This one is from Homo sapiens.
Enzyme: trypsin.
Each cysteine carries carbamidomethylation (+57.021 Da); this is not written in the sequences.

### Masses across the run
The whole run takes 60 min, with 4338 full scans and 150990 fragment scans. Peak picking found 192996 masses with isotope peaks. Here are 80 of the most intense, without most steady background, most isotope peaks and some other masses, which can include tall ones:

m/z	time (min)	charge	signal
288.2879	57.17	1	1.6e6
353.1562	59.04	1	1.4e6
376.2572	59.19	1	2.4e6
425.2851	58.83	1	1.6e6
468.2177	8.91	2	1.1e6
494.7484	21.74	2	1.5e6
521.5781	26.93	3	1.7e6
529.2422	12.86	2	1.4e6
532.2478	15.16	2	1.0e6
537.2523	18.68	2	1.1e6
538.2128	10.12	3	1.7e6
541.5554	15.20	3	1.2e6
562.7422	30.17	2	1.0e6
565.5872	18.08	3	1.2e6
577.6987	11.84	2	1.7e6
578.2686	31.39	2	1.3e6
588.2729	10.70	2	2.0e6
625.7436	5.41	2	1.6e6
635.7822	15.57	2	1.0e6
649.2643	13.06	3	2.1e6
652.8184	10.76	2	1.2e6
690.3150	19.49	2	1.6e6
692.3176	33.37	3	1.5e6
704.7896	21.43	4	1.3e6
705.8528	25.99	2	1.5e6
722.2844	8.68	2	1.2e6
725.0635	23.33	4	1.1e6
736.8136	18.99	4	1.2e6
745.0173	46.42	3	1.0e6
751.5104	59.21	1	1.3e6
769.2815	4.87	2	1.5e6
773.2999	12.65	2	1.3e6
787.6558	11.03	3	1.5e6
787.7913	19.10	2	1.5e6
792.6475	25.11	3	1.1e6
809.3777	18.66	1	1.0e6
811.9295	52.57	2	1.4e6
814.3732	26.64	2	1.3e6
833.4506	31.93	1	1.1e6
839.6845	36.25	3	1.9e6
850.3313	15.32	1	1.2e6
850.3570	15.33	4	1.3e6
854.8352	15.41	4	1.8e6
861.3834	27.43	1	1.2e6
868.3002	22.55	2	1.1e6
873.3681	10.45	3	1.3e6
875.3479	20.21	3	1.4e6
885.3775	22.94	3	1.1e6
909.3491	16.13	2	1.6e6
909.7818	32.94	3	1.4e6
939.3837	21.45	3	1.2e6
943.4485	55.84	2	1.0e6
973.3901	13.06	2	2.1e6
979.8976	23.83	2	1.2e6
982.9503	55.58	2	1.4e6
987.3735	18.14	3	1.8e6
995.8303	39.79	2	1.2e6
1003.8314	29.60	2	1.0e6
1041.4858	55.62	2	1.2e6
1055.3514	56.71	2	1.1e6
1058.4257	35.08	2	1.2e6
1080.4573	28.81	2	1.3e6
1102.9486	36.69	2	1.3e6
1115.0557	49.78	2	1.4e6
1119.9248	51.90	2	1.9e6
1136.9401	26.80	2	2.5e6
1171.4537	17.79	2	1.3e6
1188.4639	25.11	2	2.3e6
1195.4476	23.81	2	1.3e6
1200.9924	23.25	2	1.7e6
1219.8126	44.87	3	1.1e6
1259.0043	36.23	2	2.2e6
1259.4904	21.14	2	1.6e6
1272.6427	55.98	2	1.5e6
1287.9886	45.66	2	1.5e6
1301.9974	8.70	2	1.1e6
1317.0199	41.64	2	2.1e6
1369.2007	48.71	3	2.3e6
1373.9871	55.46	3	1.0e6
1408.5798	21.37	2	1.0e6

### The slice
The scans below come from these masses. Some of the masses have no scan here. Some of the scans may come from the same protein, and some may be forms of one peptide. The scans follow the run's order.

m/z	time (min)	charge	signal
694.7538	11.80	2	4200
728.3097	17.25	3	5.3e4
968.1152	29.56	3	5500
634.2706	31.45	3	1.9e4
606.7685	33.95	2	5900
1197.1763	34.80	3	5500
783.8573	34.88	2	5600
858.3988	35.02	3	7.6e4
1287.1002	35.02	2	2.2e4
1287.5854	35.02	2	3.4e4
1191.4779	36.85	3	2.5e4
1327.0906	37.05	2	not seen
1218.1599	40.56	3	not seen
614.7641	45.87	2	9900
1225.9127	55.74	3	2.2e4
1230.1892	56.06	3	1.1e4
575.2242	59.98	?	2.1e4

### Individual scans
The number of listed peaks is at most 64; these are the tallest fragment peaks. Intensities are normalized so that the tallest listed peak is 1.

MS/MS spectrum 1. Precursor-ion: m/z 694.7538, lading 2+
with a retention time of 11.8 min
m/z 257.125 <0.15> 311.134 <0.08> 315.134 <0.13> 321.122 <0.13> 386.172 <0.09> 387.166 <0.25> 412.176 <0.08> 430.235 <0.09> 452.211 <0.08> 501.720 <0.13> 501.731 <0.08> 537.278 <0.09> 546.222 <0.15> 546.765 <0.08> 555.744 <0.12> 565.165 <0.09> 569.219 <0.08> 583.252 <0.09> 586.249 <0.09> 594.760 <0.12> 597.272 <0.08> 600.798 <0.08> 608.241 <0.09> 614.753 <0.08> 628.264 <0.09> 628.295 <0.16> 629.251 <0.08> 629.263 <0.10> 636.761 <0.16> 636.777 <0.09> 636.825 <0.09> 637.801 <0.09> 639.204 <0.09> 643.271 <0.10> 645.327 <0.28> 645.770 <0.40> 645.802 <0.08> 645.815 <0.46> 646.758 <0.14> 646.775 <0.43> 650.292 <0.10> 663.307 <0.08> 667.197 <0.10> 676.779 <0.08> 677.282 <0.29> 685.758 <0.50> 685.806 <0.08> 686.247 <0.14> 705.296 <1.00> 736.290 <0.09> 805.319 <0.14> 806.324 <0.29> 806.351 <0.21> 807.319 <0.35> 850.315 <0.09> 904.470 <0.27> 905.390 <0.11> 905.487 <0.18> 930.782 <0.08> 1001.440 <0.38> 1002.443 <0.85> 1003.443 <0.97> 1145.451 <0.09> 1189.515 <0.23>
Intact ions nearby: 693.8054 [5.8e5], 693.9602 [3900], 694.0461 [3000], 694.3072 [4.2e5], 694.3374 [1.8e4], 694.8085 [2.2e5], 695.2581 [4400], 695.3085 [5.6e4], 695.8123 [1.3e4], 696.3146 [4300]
Peak identities: y5 at 608.24, y6 +P at 705.30, y7 +T at 806.35, y10-H3PO4++ at 546.22, b5-H2O at 565.17, b6-H3PO4 at 586.25, b6-NH3 at 667.20, precursor-H3PO4++ at 645.77, precursor-H2O++ at 685.76, precursor-NH3++ at 686.25
Assignment: QASS(ph)ETPGCTDR
Confidence: more likely than not, 65%
Other candidates: QAS(ph)SETPGCTDR (less likely, 25%)
Positional isomers that this scan does not fully resolve.
Protein: TBC1 domain family member 5 (TBC1D5, Q92609)

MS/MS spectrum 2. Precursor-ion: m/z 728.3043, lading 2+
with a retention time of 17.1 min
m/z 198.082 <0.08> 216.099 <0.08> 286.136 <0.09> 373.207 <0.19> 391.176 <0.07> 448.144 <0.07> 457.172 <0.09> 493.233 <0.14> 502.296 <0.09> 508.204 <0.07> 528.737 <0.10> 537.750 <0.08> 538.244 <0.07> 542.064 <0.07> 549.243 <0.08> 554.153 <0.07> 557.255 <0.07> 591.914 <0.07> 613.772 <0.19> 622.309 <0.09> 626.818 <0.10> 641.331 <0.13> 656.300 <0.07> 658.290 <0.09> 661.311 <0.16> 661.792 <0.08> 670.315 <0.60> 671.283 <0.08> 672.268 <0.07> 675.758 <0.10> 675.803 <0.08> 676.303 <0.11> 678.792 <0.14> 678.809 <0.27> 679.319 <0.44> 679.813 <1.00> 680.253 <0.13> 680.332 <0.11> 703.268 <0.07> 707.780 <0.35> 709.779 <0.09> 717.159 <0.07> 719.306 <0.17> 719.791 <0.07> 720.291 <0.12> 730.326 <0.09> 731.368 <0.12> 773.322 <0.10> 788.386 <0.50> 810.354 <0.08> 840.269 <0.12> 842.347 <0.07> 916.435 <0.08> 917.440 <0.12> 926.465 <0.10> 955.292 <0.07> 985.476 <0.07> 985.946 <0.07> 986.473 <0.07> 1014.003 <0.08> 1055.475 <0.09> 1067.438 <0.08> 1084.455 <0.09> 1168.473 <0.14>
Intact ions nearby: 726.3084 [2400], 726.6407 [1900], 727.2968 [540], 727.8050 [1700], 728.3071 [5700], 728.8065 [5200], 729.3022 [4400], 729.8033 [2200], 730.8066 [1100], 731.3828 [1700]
Peak identities: y4 at 502.30, y6 +DN at 731.37, y7 +G at 788.39, y8 +Q at 916.44, b3 +IGD at 286.14, b8 at 840.27, y9-H3PO4 at 985.48, y9-H3PO4++ at 493.23, precursor-H3PO4++ at 679.32, precursor-H2O++ at 719.31, precursor-NH3++ at 719.79, precursor-NH3++ 13C at 720.29, y9-H3PO4 13C at 986.47
Assignment: IGDSS(ph)QGDNNLQK
Confidence: more likely than not, 80%
Other candidates: IGDS(ph)SQGDNNLQK (less likely, 15%)
Positional isomers that this scan does not fully resolve.
Protein: Ubiquitin-protein ligase E3A (UBE3A, Q05086)

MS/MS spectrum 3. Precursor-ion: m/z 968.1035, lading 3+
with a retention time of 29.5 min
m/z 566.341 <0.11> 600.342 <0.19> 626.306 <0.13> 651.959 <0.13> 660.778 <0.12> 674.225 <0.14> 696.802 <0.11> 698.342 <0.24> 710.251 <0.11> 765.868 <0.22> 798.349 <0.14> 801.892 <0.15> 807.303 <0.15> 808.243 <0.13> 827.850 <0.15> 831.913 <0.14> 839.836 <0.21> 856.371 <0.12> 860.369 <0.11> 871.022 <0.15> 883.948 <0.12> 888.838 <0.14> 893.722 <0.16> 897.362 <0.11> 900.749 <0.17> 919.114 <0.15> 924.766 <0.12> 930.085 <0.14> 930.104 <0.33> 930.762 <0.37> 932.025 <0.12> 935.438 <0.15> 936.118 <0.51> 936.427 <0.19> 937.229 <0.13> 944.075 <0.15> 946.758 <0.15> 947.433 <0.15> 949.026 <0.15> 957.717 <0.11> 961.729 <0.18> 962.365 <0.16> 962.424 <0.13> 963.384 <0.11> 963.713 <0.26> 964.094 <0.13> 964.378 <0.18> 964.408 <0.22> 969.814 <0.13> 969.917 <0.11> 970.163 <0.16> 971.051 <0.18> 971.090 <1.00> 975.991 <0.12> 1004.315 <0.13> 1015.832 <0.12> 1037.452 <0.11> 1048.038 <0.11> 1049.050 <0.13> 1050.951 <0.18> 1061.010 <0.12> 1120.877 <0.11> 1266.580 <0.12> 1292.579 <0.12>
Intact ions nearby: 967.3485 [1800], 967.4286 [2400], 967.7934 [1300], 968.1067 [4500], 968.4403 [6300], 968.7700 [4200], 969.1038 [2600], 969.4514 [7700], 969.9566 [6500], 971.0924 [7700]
Peak identities: y5 at 600.34, y13++ at 765.87, y18++ at 1048.04, y23+++ at 900.75, b7 at 808.24, b7-H3PO4 at 710.25, b8-H3PO4 at 807.30, precursor-H3PO4+++ at 935.44, precursor-NH3+++ at 962.42
Assignment: DSPDS(ph)PEPPNKKPLVEM(ox)DETPQVEK
Confidence: less likely, 35%
Other candidates: DS(ph)PDSPEPPNKKPLVEM(ox)DETPQVEK (less likely, 25%); other (about even, 40%)
Positional isomers that this scan does not fully resolve.
Protein: Integrator complex subunit 13 (INTS13, Q9NVM9), if the peptide is right

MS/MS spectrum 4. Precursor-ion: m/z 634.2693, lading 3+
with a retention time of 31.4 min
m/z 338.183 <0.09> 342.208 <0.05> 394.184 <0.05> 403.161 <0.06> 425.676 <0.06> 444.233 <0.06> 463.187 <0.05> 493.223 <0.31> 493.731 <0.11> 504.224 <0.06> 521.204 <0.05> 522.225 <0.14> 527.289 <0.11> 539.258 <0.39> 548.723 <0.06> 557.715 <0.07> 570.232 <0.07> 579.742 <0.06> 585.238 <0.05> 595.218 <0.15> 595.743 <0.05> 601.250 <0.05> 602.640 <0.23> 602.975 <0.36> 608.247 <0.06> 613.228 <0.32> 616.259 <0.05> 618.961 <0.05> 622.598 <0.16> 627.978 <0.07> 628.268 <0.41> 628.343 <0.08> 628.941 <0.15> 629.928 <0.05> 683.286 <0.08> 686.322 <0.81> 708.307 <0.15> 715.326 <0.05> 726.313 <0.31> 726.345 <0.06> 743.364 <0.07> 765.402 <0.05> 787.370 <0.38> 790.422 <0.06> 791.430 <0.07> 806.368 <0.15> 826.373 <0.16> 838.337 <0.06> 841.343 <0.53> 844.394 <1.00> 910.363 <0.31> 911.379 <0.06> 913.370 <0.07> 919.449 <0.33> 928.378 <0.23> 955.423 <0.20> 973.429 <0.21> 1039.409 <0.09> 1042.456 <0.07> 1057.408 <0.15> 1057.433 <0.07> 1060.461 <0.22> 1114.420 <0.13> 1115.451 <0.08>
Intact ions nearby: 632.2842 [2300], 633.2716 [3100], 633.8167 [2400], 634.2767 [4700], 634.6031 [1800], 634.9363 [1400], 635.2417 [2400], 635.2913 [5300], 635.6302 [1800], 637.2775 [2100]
Peak identities: y2 +YR at 338.18, y4 +NS at 539.26, y5 +F at 686.32, y6 +T at 787.37, y6++ at 394.18, y7 +G at 844.39, y8 +E at 973.43, y9 +S at 1060.46, b5 at 613.23, b6 +L at 726.31, b7 +D at 841.34, b8 +S at 928.38, b9 +E at 1057.41, b10 +G at 1114.42, b10++ at 557.72, b11++ +T at 608.25, y4-NH3 at 522.23, y7-H2O at 826.37, y8-H2O at 955.42, y9-H2O at 1042.46, y10-NH3++ at 579.74, b5-H2O at 595.22, b6-H3PO4 at 628.34, b6-H2O at 708.31, b7-H3PO4 at 743.36, b8-H2O at 910.36, b9-H2O at 1039.41, b10-H2O++ at 548.72, a5 at 585.24, precursor-H2O+++ at 628.27
Assignment: RTS(ph)STLDSEGTFNSYR
Confidence: about even, 55%
Other candidates: RT(ph)SSTLDSEGTFNSYR (less likely, 20%); RTSS(ph)TLDSEGTFNSYR (less likely, 20%)
Positional isomers that this scan does not fully resolve.
Protein: TBC1 domain family member 5 (TBC1D5, Q92609)

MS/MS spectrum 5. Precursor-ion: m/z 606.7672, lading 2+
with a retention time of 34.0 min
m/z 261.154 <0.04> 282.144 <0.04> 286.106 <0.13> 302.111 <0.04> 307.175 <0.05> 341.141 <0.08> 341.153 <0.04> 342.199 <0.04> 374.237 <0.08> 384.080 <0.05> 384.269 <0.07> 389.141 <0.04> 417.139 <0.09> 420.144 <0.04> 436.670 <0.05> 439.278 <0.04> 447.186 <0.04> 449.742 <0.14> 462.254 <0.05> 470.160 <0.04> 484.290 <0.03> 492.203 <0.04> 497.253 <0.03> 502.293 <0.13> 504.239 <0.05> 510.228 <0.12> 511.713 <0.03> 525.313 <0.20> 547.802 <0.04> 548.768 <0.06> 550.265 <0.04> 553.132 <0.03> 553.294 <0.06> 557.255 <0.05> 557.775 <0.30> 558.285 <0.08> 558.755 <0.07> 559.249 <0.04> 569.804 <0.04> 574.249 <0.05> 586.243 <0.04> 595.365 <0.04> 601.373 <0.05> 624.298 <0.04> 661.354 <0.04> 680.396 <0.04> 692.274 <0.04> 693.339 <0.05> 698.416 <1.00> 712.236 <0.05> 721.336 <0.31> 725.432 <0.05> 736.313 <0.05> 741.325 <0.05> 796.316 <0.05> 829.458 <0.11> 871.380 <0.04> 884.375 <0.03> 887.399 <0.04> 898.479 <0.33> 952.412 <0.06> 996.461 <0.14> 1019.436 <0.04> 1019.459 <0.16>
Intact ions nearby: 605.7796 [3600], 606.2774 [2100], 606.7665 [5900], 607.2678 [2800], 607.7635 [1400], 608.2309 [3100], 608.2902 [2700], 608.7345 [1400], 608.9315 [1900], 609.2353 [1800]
Peak identities: y2 +NK at 261.15, y3 +L at 374.24, y4 +Q at 502.29, y5 +V at 601.37, y6 +P at 698.42, y7 +M at 829.46, y8 +S(ph) at 996.46, b3 +SES(ph) at 384.08, y8-H3PO4 at 898.48, y8-H3PO4++ at 449.74, b3-H3PO4 at 286.11, b4-H3PO4 at 417.14, b7-H3PO4 at 741.33, precursor-H3PO4++ at 557.78
Assignment: SES(ph)MPVQLNK
Confidence: almost certain, 99%
Protein: TBC1 domain family member 5 (TBC1D5, Q92609)

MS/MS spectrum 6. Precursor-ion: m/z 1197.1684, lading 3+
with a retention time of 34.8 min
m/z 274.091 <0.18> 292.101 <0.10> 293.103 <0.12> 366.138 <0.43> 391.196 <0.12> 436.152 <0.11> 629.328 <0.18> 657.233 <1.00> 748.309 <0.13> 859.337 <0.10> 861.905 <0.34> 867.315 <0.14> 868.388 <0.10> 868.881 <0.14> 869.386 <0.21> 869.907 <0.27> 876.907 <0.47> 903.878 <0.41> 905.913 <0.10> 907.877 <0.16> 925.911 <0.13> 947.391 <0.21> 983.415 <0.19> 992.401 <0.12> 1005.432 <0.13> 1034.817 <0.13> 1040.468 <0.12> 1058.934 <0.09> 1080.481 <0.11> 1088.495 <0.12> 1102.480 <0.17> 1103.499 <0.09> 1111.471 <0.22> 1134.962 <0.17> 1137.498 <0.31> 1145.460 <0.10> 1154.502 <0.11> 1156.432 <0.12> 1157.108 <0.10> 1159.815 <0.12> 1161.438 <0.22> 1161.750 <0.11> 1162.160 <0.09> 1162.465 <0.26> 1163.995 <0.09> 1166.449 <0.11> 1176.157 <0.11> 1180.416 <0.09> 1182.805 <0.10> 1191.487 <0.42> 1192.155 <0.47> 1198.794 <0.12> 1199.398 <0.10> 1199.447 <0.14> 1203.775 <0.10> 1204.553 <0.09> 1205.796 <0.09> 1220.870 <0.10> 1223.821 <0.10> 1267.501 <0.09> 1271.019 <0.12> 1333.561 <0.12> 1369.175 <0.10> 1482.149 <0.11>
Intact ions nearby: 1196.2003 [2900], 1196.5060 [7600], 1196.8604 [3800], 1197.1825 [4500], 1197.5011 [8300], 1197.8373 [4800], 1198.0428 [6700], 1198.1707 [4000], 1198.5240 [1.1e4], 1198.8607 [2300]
Peak identities: y3 +SER at 391.20, y9 at 983.42, y10 +P at 1080.48, y11 +G at 1137.50, y17++ at 903.88, y18++ +S at 947.39, b22++ at 1162.47, y22-H2O++ at 1154.50, b9-NH3 at 868.39, precursor-NH3+++ at 1191.49
Assignment: N(deam)GSPSLGRDS(ph)PDTM(ox)LASPQEEGEGPSSTTESSER
Confidence: less likely, 30%
Other candidates: NGSPSLGRDS(ph)PDTM(ox)LASPQEEGEGPSSTTESSER as its M+1 isotope (less likely, 10%); NGS(ph)PSLGRDSPDTM(ox)LASPQEEGEGPSSTTESSER as its M+1 isotope (less likely, 10%); NGSPS(ph)LGRDSPDTM(ox)LASPQEEGEGPSSTTESSER as its M+1 isotope (less likely, 5%); other (about even, 45%)
Protein: Pleckstrin homology domain-containing family M member 2 (PLEKHM2, Q8IWE5), if the peptide is right

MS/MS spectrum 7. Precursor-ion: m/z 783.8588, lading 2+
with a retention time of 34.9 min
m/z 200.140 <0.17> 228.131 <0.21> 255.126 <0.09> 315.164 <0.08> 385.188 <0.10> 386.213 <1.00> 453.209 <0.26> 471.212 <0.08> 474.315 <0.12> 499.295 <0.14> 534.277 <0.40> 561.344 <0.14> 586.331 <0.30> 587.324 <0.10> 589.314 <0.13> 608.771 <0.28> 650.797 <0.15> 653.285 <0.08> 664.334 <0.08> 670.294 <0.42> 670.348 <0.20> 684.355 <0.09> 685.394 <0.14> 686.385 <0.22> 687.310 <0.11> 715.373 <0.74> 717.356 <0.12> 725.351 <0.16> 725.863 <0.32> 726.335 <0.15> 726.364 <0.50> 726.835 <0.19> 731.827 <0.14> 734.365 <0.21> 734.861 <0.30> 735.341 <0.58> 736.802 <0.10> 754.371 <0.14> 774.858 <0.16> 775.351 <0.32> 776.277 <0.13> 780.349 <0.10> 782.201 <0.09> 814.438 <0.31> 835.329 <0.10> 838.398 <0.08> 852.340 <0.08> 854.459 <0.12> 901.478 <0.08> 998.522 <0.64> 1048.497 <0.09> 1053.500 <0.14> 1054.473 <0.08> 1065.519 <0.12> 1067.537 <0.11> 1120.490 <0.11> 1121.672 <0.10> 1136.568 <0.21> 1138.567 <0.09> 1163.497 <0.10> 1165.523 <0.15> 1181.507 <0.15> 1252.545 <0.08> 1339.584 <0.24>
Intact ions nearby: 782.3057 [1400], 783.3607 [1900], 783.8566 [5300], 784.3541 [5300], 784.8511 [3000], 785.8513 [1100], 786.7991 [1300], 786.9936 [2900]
Peak identities: y4 at 386.21, y5 +L at 499.30, y6 +S at 586.33, y7 +E at 715.37, y8 +V at 814.44, y9 +S at 901.48, y10 +P at 998.52, y11 +S(ph) at 1165.52, y12 +S at 1252.55, y13 +S at 1339.58, y13++ at 670.29, y14++ +I at 726.84, b2 +NI at 228.13, b3 +S at 315.16, b8 at 852.34, b11 +ESL at 1181.51, y11-H3PO4 at 1067.54, y11-H3PO4++ at 534.28, b5-H3PO4 at 471.21, b8-H3PO4 at 754.37, b8-NH3 at 835.33, b11-H2O at 1163.50, a2 at 200.14, precursor-H3PO4++ at 734.86, precursor-H2O++ at 774.86, precursor-NH3++ at 775.35
Assignment: NISSS(ph)PSVESLPGGR
Confidence: almost certain, 98%
Protein: TBC1 domain family member 5 (TBC1D5, Q92609)

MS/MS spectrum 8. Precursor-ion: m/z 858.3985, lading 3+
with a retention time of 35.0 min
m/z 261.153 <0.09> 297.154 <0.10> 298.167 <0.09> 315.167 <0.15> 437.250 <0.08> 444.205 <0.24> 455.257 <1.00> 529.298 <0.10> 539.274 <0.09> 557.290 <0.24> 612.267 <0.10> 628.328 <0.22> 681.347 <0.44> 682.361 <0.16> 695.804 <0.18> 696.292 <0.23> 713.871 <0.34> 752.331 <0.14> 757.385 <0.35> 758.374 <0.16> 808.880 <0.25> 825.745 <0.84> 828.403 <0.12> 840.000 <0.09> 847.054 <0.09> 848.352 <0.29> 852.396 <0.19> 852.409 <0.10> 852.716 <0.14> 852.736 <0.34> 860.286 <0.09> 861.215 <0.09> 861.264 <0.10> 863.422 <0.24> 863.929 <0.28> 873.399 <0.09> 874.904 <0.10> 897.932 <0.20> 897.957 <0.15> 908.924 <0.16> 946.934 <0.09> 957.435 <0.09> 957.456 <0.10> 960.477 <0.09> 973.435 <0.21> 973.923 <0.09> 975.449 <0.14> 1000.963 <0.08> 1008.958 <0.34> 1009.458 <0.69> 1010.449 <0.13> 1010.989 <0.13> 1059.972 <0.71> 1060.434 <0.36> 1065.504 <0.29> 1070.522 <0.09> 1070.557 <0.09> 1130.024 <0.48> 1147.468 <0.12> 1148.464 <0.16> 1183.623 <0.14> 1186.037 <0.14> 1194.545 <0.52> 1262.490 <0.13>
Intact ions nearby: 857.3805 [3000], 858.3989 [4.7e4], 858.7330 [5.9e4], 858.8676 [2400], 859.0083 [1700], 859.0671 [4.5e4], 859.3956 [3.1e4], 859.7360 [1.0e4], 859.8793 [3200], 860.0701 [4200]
Peak identities: y2 +NK at 261.15, y4 +PP at 455.26, y6 +PE at 681.35, y7 +S(ph) at 848.35, y9 +PD at 1060.43, y10 +S at 1147.47, y11 +D at 1262.49, y12++ +K at 695.80, y13++ +I at 752.33, y14++ +I at 808.88, y15++ +E at 873.40, y16++ +A at 908.92, y17++ +E at 973.44, y18++ +A at 1008.96, y19++ +L at 1065.50, y20++ +E at 1130.02, y21++ +E at 1194.55, b3 +GKE at 315.17, b4 +E at 444.21, b5 +L at 557.29, b6 +A at 628.33, b7 +E at 757.39, b8 +A at 828.40, b9 +E at 957.46, b10 +I at 1070.52, b11 +I at 1183.62, b13++ +KD at 713.87, b16++ +SPD at 863.42, b17++ +S(ph) at 946.93, b19++ +PE at 1059.97, y4-H2O at 437.25, y21-NH3++ at 1186.04, b3-H2O at 297.15, b5-H2O at 539.27, b17-H3PO4++ at 897.93, b19-H3PO4++ at 1010.99, a5 at 529.30, precursor-H3PO4+++ at 825.75, precursor-H2O+++ at 852.40, precursor-NH3+++ at 852.74, b16++ 13C at 863.93, y18++ 13C at 1009.46, y10 13C at 1148.46
Assignment: GKEELAEAEIIKDSPDS(ph)PEPPNK
Confidence: almost certain, 99%
Protein: Integrator complex subunit 13 (INTS13, Q9NVM9)

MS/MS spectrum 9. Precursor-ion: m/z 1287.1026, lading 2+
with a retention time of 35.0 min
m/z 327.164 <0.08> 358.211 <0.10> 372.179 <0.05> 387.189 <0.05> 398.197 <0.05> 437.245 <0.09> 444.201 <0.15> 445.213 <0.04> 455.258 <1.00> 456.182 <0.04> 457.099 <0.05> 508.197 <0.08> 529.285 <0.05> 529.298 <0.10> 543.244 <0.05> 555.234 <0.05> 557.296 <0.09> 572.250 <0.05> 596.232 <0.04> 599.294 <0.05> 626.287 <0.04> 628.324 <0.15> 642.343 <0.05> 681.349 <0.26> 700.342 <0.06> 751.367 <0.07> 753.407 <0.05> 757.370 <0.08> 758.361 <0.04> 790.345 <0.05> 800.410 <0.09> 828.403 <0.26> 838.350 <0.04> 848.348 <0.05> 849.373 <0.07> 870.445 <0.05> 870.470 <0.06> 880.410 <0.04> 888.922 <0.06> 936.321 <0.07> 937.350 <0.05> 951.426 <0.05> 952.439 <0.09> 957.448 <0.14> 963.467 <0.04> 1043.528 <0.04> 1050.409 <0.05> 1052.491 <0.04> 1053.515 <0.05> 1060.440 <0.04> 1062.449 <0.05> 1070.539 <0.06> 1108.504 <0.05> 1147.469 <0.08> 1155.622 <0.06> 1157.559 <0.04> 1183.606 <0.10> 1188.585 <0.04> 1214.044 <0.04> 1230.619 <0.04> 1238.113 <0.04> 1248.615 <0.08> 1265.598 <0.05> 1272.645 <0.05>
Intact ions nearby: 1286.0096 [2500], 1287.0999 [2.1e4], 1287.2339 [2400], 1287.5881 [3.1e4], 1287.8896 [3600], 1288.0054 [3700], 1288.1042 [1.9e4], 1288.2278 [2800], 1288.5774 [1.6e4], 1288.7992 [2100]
The same neutral mass as scan 8, in a different charge state and at about the same time. The peaks in common include that scan's b9, b10, b11, y4, y6, y7, y9 and y10.
Peak identities: y3 +PNK at 358.21, y4 +P at 455.26, y6 +PE at 681.35, y7 +S(ph) at 848.35, y9 +PD at 1060.44, y10 +S at 1147.47, b4 at 444.20, b5 +L at 557.30, b6 +A at 628.32, b7 +E at 757.37, b8 +A at 828.40, b9 +E at 957.45, b10 +I at 1070.54, b11 +I at 1183.61, b20++ at 1108.50, b22++ +PN at 1214.04, y4-H2O at 437.25, b10-NH3 at 1053.52, a5 at 529.30, a8 at 800.41, a11 at 1155.62, precursor-H3PO4++ at 1238.11
Assignment: GKEELAEAEIIKDSPDS(ph)PEPPNK
Confidence: highly likely, 95%
Protein: Integrator complex subunit 13 (INTS13, Q9NVM9)

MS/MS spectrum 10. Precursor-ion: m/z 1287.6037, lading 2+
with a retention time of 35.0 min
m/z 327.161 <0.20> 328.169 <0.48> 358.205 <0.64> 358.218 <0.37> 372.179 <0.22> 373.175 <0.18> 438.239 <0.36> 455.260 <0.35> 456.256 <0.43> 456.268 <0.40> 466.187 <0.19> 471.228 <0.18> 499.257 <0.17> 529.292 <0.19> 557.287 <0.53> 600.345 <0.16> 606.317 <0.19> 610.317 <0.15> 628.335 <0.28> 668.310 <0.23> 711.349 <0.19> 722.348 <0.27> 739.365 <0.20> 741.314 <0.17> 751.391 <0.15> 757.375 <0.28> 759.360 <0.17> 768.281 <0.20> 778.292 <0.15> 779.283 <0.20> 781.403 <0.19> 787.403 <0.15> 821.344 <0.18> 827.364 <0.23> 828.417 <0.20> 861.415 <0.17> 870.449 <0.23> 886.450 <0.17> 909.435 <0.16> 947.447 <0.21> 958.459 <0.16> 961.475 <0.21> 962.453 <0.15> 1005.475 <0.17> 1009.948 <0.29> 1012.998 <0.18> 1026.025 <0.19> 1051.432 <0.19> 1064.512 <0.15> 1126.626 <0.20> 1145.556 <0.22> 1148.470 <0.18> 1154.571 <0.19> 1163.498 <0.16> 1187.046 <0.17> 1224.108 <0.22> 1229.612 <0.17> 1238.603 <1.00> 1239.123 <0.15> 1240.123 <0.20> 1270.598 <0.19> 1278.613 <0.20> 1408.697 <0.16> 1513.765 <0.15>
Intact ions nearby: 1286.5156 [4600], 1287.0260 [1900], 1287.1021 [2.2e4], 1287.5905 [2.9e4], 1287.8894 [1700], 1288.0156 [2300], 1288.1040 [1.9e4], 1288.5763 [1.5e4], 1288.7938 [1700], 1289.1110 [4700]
Peak identities: y3 +PNK at 358.21, y4 +P at 455.26, b5 at 557.29, b6 +A at 628.34, b7 +E at 757.38, b8 +A at 828.42, b14 at 1513.77, y4-NH3 at 438.24, y9-H3PO4 at 962.45, y21-H3PO4++ at 1145.56, b6-H2O at 610.32, b7-H2O at 739.37, precursor-NH3++ at 1278.61
Assignment: GKEELAEAEIIKDSPDS(ph)PEPPNK as its M+1 isotope
Confidence: about even, 40%
Other candidates: other (about even, 60%)
Protein: Integrator complex subunit 13 (INTS13, Q9NVM9), if the peptide is right

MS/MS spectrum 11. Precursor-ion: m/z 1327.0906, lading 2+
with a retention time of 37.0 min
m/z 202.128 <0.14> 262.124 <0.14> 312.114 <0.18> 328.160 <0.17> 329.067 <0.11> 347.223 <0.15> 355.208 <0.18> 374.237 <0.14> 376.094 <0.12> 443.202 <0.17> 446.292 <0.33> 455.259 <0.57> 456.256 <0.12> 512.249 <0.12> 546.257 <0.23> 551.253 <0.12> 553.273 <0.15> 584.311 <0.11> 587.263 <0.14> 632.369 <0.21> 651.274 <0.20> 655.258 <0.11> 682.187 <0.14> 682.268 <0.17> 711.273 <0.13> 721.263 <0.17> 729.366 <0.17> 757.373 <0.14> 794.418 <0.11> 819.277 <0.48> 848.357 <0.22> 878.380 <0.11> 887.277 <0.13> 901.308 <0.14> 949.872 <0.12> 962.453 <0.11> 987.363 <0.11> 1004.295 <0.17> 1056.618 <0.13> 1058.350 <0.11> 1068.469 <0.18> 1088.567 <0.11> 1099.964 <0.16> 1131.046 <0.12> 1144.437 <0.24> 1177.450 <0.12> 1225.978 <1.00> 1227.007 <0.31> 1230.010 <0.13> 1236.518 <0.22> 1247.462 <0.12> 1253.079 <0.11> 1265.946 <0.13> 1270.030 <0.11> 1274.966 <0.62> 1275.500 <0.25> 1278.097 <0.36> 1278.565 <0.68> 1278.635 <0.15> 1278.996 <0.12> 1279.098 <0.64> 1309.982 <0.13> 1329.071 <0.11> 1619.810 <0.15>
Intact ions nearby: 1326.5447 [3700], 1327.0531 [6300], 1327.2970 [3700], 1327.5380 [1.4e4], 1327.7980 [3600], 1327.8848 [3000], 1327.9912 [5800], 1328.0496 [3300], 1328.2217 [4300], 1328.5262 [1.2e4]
Relative to scan 9, the neutral mass is about 79.98 Da heavier. The peaks in common include scan 9's b7, y4 and y7.
Peak identities: y4 at 455.26, y5 +E at 584.31, y7 +S(ph)P at 848.36, b7 at 757.37, b19++ at 1099.96, y9-H3PO4 at 962.45, precursor-H3PO4++ at 1278.10
Assignment: GKEELAEAEIIKDS(ph)PDS(ph)PEPPNK
Confidence: about even, 60%
Other candidates: other (about even, 40%)
Protein: Integrator complex subunit 13 (INTS13, Q9NVM9), if the peptide is right

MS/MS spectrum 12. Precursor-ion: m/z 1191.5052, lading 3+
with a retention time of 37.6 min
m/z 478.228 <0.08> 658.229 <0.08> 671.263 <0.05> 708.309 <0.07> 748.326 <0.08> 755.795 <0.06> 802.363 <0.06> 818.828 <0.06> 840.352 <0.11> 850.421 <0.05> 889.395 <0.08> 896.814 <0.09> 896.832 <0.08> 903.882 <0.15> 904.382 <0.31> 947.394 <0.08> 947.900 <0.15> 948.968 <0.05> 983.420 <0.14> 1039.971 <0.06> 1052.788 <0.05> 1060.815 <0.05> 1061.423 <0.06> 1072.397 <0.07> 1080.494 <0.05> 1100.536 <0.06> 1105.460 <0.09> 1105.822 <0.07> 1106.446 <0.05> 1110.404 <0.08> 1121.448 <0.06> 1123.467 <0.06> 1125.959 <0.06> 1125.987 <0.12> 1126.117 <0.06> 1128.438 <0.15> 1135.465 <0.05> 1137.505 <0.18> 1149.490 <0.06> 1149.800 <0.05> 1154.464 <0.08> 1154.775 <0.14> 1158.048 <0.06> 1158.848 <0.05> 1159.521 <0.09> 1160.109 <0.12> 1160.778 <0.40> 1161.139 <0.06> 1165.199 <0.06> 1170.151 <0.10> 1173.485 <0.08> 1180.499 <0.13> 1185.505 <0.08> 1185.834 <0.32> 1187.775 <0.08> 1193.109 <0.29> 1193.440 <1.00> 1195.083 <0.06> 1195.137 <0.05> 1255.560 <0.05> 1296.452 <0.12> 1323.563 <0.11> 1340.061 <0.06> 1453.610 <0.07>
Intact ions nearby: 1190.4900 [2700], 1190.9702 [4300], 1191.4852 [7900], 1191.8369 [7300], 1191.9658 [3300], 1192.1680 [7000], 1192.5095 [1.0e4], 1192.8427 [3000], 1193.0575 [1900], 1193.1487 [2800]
Peak identities: y4 at 478.23, y6 +TE at 708.31, y9 +SST at 983.42, y10 +P at 1080.49, y11 +G at 1137.51, y13 +GE at 1323.56, y17++ at 903.88, y18++ +S at 947.39, b16++ at 840.35, precursor-H3PO4+++ at 1158.85, precursor-H2O+++ at 1185.51, precursor-NH3+++ at 1185.83, y17++ 13C at 904.38, y18++ 13C at 947.90
Assignment: NGS(ph)PSLGRDSPDTMLASPQEEGEGPSSTTESSER
Confidence: less likely, 20%
Other candidates: NGSPSLGRDS(ph)PDTMLASPQEEGEGPSSTTESSER (less likely, 20%); NGSPS(ph)LGRDSPDTMLASPQEEGEGPSSTTESSER (less likely, 5%); other (about even, 55%)
Positional isomers that this scan does not fully resolve.
Protein: Pleckstrin homology domain-containing family M member 2 (PLEKHM2, Q8IWE5), if the peptide is right

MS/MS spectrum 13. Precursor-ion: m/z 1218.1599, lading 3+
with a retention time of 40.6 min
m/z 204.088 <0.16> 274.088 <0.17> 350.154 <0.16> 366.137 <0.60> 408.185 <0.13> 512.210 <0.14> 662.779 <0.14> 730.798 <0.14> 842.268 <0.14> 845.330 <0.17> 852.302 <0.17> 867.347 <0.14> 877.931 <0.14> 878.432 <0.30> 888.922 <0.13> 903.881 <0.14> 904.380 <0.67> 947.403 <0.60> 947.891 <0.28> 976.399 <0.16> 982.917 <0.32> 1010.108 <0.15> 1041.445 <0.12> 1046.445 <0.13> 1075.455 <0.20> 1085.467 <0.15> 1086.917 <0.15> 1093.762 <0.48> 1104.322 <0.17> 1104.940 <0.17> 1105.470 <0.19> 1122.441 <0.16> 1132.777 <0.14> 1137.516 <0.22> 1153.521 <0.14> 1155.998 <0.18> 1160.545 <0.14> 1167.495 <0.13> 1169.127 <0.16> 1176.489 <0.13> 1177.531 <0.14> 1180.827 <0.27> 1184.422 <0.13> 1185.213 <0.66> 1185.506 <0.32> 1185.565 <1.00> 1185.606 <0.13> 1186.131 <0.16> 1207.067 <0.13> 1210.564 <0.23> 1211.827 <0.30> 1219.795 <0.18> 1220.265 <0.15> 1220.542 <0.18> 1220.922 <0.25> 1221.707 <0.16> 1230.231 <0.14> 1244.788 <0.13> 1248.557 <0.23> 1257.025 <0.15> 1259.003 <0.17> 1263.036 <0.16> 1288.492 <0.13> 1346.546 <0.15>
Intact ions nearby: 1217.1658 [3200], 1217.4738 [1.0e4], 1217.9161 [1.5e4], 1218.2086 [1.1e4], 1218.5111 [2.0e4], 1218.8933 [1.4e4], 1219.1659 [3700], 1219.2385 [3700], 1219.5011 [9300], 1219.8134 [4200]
Peak identities: y11 at 1137.52, y17++ at 903.88, y18++ +S at 947.40, y19++ +A at 982.92, y31+++ at 1105.47, y12-H2O at 1248.56, b13-H3PO4 at 1346.55, precursor-H3PO4+++ at 1185.51
Assignment: NGS(ph)PSLGRDS(ph)PDTMLASPQEEGEGPSSTTESSER
Confidence: less likely, 30%
Other candidates: NGSPS(ph)LGRDS(ph)PDTMLASPQEEGEGPSSTTESSER (less likely, 10%); NGS(ph)PS(ph)LGRDSPDTMLASPQEEGEGPSSTTESSER (less likely, 5%); other (about even, 55%)
Positional isomers that this scan does not fully resolve.
Protein: Pleckstrin homology domain-containing family M member 2 (PLEKHM2, Q8IWE5), if the peptide is right

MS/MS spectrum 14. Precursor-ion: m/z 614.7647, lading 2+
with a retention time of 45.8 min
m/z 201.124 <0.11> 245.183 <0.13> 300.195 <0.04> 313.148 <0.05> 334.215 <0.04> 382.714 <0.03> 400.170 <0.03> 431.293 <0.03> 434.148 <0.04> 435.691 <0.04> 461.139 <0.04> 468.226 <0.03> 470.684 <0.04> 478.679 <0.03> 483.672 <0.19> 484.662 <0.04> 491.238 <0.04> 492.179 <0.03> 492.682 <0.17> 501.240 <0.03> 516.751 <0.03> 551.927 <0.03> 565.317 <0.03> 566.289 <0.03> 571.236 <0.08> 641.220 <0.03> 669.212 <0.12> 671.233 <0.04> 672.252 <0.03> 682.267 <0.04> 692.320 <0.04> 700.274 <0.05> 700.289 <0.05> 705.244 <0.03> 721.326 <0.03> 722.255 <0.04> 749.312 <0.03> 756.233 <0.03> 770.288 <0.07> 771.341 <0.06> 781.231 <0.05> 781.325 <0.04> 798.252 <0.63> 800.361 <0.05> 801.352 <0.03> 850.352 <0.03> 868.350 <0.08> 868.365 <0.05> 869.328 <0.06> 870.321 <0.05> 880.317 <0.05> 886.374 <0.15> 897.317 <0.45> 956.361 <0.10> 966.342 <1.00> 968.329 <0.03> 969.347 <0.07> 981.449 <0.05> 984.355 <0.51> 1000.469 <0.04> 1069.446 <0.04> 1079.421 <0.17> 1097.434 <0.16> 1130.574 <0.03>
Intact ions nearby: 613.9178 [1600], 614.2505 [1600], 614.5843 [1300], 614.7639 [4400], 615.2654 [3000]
Peak identities: y2 +LL at 245.18, y4 +VS at 431.29, b5 at 669.21, b6 +E at 798.25, b7 +V at 897.32, b8 +S at 984.36, b8++ at 492.68, b9 +L at 1097.43, b3-H3PO4 at 313.15, b5-H3PO4 at 571.24, b6-H3PO4 at 700.27, b6-NH3 at 781.23, b7-H3PO4++ at 400.17, b8-H3PO4 at 886.37, b8-H2O at 966.34, b8-H2O++ at 483.67, b9-H2O at 1079.42, a5 at 641.22, a7 at 869.33, a8 at 956.36, a9 at 1069.45, int. SL at 201.12
Assignment: KDS(ph)EEEVSLL
Confidence: almost certain, 99%
Protein: V-type proton ATPase 116 kDa subunit a 2 (ATP6V0A2, Q9Y487)

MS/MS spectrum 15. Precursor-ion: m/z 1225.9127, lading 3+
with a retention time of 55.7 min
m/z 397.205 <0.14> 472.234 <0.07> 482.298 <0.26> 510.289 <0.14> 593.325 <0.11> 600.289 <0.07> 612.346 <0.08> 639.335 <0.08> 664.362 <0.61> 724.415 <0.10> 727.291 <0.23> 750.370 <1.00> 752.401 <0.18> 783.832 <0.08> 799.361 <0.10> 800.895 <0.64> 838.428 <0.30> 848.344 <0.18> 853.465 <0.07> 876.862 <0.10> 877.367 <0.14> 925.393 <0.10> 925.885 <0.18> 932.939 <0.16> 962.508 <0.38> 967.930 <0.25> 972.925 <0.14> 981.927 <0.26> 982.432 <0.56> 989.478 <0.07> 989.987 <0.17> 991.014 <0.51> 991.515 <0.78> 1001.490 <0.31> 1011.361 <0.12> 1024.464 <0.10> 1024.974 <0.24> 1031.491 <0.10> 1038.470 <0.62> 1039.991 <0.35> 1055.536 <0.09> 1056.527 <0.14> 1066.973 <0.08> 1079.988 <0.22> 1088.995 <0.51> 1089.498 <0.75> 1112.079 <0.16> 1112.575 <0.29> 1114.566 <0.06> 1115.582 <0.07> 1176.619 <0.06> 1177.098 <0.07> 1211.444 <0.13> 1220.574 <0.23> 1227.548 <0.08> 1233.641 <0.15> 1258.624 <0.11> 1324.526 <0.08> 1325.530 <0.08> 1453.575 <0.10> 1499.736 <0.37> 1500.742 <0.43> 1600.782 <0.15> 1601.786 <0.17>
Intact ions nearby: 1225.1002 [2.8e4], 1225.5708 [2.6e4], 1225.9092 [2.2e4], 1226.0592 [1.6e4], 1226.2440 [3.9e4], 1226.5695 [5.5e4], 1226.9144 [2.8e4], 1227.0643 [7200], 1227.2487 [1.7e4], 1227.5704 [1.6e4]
Peak identities: y3 +YSK at 397.21, y4 +L at 510.29, y6 +PG at 664.36, y8 +SS at 838.43, y9 +Y at 1001.49, y10 +I at 1114.57, y12 +GS at 1258.62, y15 +PGS at 1499.74, y15++ at 750.37, y16 +T at 1600.78, y16++ at 800.90, y19++ +PLI at 962.51, y20++ +G at 991.01, y21++ +E at 1055.54, y22++ +L at 1112.08, b4 at 472.23, b5 +Q at 600.29, b8 +S(ph)ED at 1011.36, b10 +EA at 1211.44, b11 +L at 1324.53, b12 +E at 1453.58, b12++ at 727.29, b13++ +L at 783.83, b14++ +E at 848.34, b15++ +G at 876.86, b16++ +P at 925.39, b17++ +L at 981.93, b18++ +I at 1038.47, b19++ +T at 1089.00, b14-H3PO4++ at 799.36, b17-H3PO4++ at 932.94, b17-H2O++ at 972.93, b18-H3PO4++ at 989.48, b19-H3PO4++ at 1039.99, b19-H2O++ at 1079.99, b15++ 13C at 877.37, b17++ 13C at 982.43, b18-H3PO4++ 13C at 989.99, y20++ 13C at 991.52, b19++ 13C at 1089.50, y22++ 13C at 1112.58, b11 13C at 1325.53, y15 13C at 1500.74, y16 13C at 1601.79
Assignment: KLDDQS(ph)EDEALELEGPLITPGSGSIYSSPGLYSK
Confidence: almost certain, 99%
Protein: Fermitin family homolog 2 (FERMT2, Q96AC1)

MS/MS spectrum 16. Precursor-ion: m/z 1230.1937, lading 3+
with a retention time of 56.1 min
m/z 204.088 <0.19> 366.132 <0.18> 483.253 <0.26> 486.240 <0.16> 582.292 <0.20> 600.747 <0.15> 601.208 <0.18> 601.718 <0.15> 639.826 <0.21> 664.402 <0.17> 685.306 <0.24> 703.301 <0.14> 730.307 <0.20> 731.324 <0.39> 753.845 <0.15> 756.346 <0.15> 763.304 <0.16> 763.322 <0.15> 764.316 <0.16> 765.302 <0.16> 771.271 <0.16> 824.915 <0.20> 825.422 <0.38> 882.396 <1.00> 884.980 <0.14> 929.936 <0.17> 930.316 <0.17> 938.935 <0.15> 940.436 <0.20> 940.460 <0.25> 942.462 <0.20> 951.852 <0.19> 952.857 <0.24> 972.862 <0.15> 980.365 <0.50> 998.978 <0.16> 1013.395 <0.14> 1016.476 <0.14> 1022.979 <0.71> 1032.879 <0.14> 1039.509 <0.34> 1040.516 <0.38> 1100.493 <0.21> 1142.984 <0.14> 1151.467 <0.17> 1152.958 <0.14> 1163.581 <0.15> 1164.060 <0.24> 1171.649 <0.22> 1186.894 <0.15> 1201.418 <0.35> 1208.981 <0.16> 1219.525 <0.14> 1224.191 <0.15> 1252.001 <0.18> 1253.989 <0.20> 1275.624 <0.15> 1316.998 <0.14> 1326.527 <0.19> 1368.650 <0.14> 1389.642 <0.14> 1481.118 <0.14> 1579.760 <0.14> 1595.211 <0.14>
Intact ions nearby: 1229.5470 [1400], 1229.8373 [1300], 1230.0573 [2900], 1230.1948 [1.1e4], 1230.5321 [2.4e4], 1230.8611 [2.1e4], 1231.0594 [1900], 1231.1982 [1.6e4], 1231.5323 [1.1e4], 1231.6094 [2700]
Peak identities: y7 at 763.30, y8 +S(ph) at 930.32, y11 +PSS at 1201.42, y11++ at 601.21, y19++ at 951.85, y20++ +G at 980.37, y25++ at 1252.00, b5 at 483.25, b7 +CS at 730.31, b9 +PL at 940.46, b10 +V at 1039.51, y26-NH3++ at 1317.00, precursor-H2O+++ at 1224.19, b10 13C at 1040.52
Assignment: SQAPVCSPLVFSDPLMGPASASSSNPSSS(ph)PDDDSSK
Confidence: more likely than not, 75%
Other candidates: SQAPVCSPLVFSDPLMGPASASSSNPSS(ph)SPDDDSSK (less likely, 10%); other (less likely, 15%)
Positional isomers that this scan does not fully resolve.
Protein: TBC1 domain family member 5 (TBC1D5, Q92609)

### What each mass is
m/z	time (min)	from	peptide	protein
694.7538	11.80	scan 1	QASS(ph)ETPGCTDR (site uncertain)	TBC1D5
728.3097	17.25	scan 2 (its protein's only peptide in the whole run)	IGDSS(ph)QGDNNLQK (site uncertain)	UBE3A (rests on one peptide)
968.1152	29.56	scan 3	DSPDS(ph)PEPPNKKPLVEM(ox)DETPQVEK (only a guess)	INTS13, if the peptide is right
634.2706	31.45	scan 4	RTS(ph)STLDSEGTFNSYR (site uncertain)	TBC1D5
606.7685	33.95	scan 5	SES(ph)MPVQLNK	TBC1D5
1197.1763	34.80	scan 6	N(deam)GSPSLGRDS(ph)PDTM(ox)LASPQEEGEGPSSTTESSER (only a guess)	PLEKHM2, if the peptide is right
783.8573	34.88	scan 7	NISSS(ph)PSVESLPGGR	TBC1D5
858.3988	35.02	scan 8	GKEELAEAEIIKDSPDS(ph)PEPPNK	INTS13
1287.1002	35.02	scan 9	GKEELAEAEIIKDSPDS(ph)PEPPNK	INTS13
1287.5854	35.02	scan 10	GKEELAEAEIIKDSPDS(ph)PEPPNK as its M+1 isotope (only a guess)	INTS13, if the peptide is right
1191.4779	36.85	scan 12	NGS(ph)PSLGRDSPDTMLASPQEEGEGPSSTTESSER (only a guess)	PLEKHM2, if the peptide is right
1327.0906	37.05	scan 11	GKEELAEAEIIKDS(ph)PDS(ph)PEPPNK (uncertain)	INTS13, if the peptide is right
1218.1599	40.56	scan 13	NGS(ph)PSLGRDS(ph)PDTMLASPQEEGEGPSSTTESSER (only a guess)	PLEKHM2, if the peptide is right
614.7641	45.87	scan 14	KDS(ph)EEEVSLL	ATP6V0A2
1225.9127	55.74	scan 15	KLDDQS(ph)EDEALELEGPLITPGSGSIYSSPGLYSK	FERMT2
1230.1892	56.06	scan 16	SQAPVCSPLVFSDPLMGPASASSSNPSSS(ph)PDDDSSK (site uncertain)	TBC1D5
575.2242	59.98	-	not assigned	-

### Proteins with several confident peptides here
- Scans 1, 4, 5, 7 and 16: 5 peptides of TBC1 domain family member 5 (TBC1D5, Q92609). These scans cover residues 41-56, 520-529, 535-549, 698-709 and 748-783 of its 795 residues.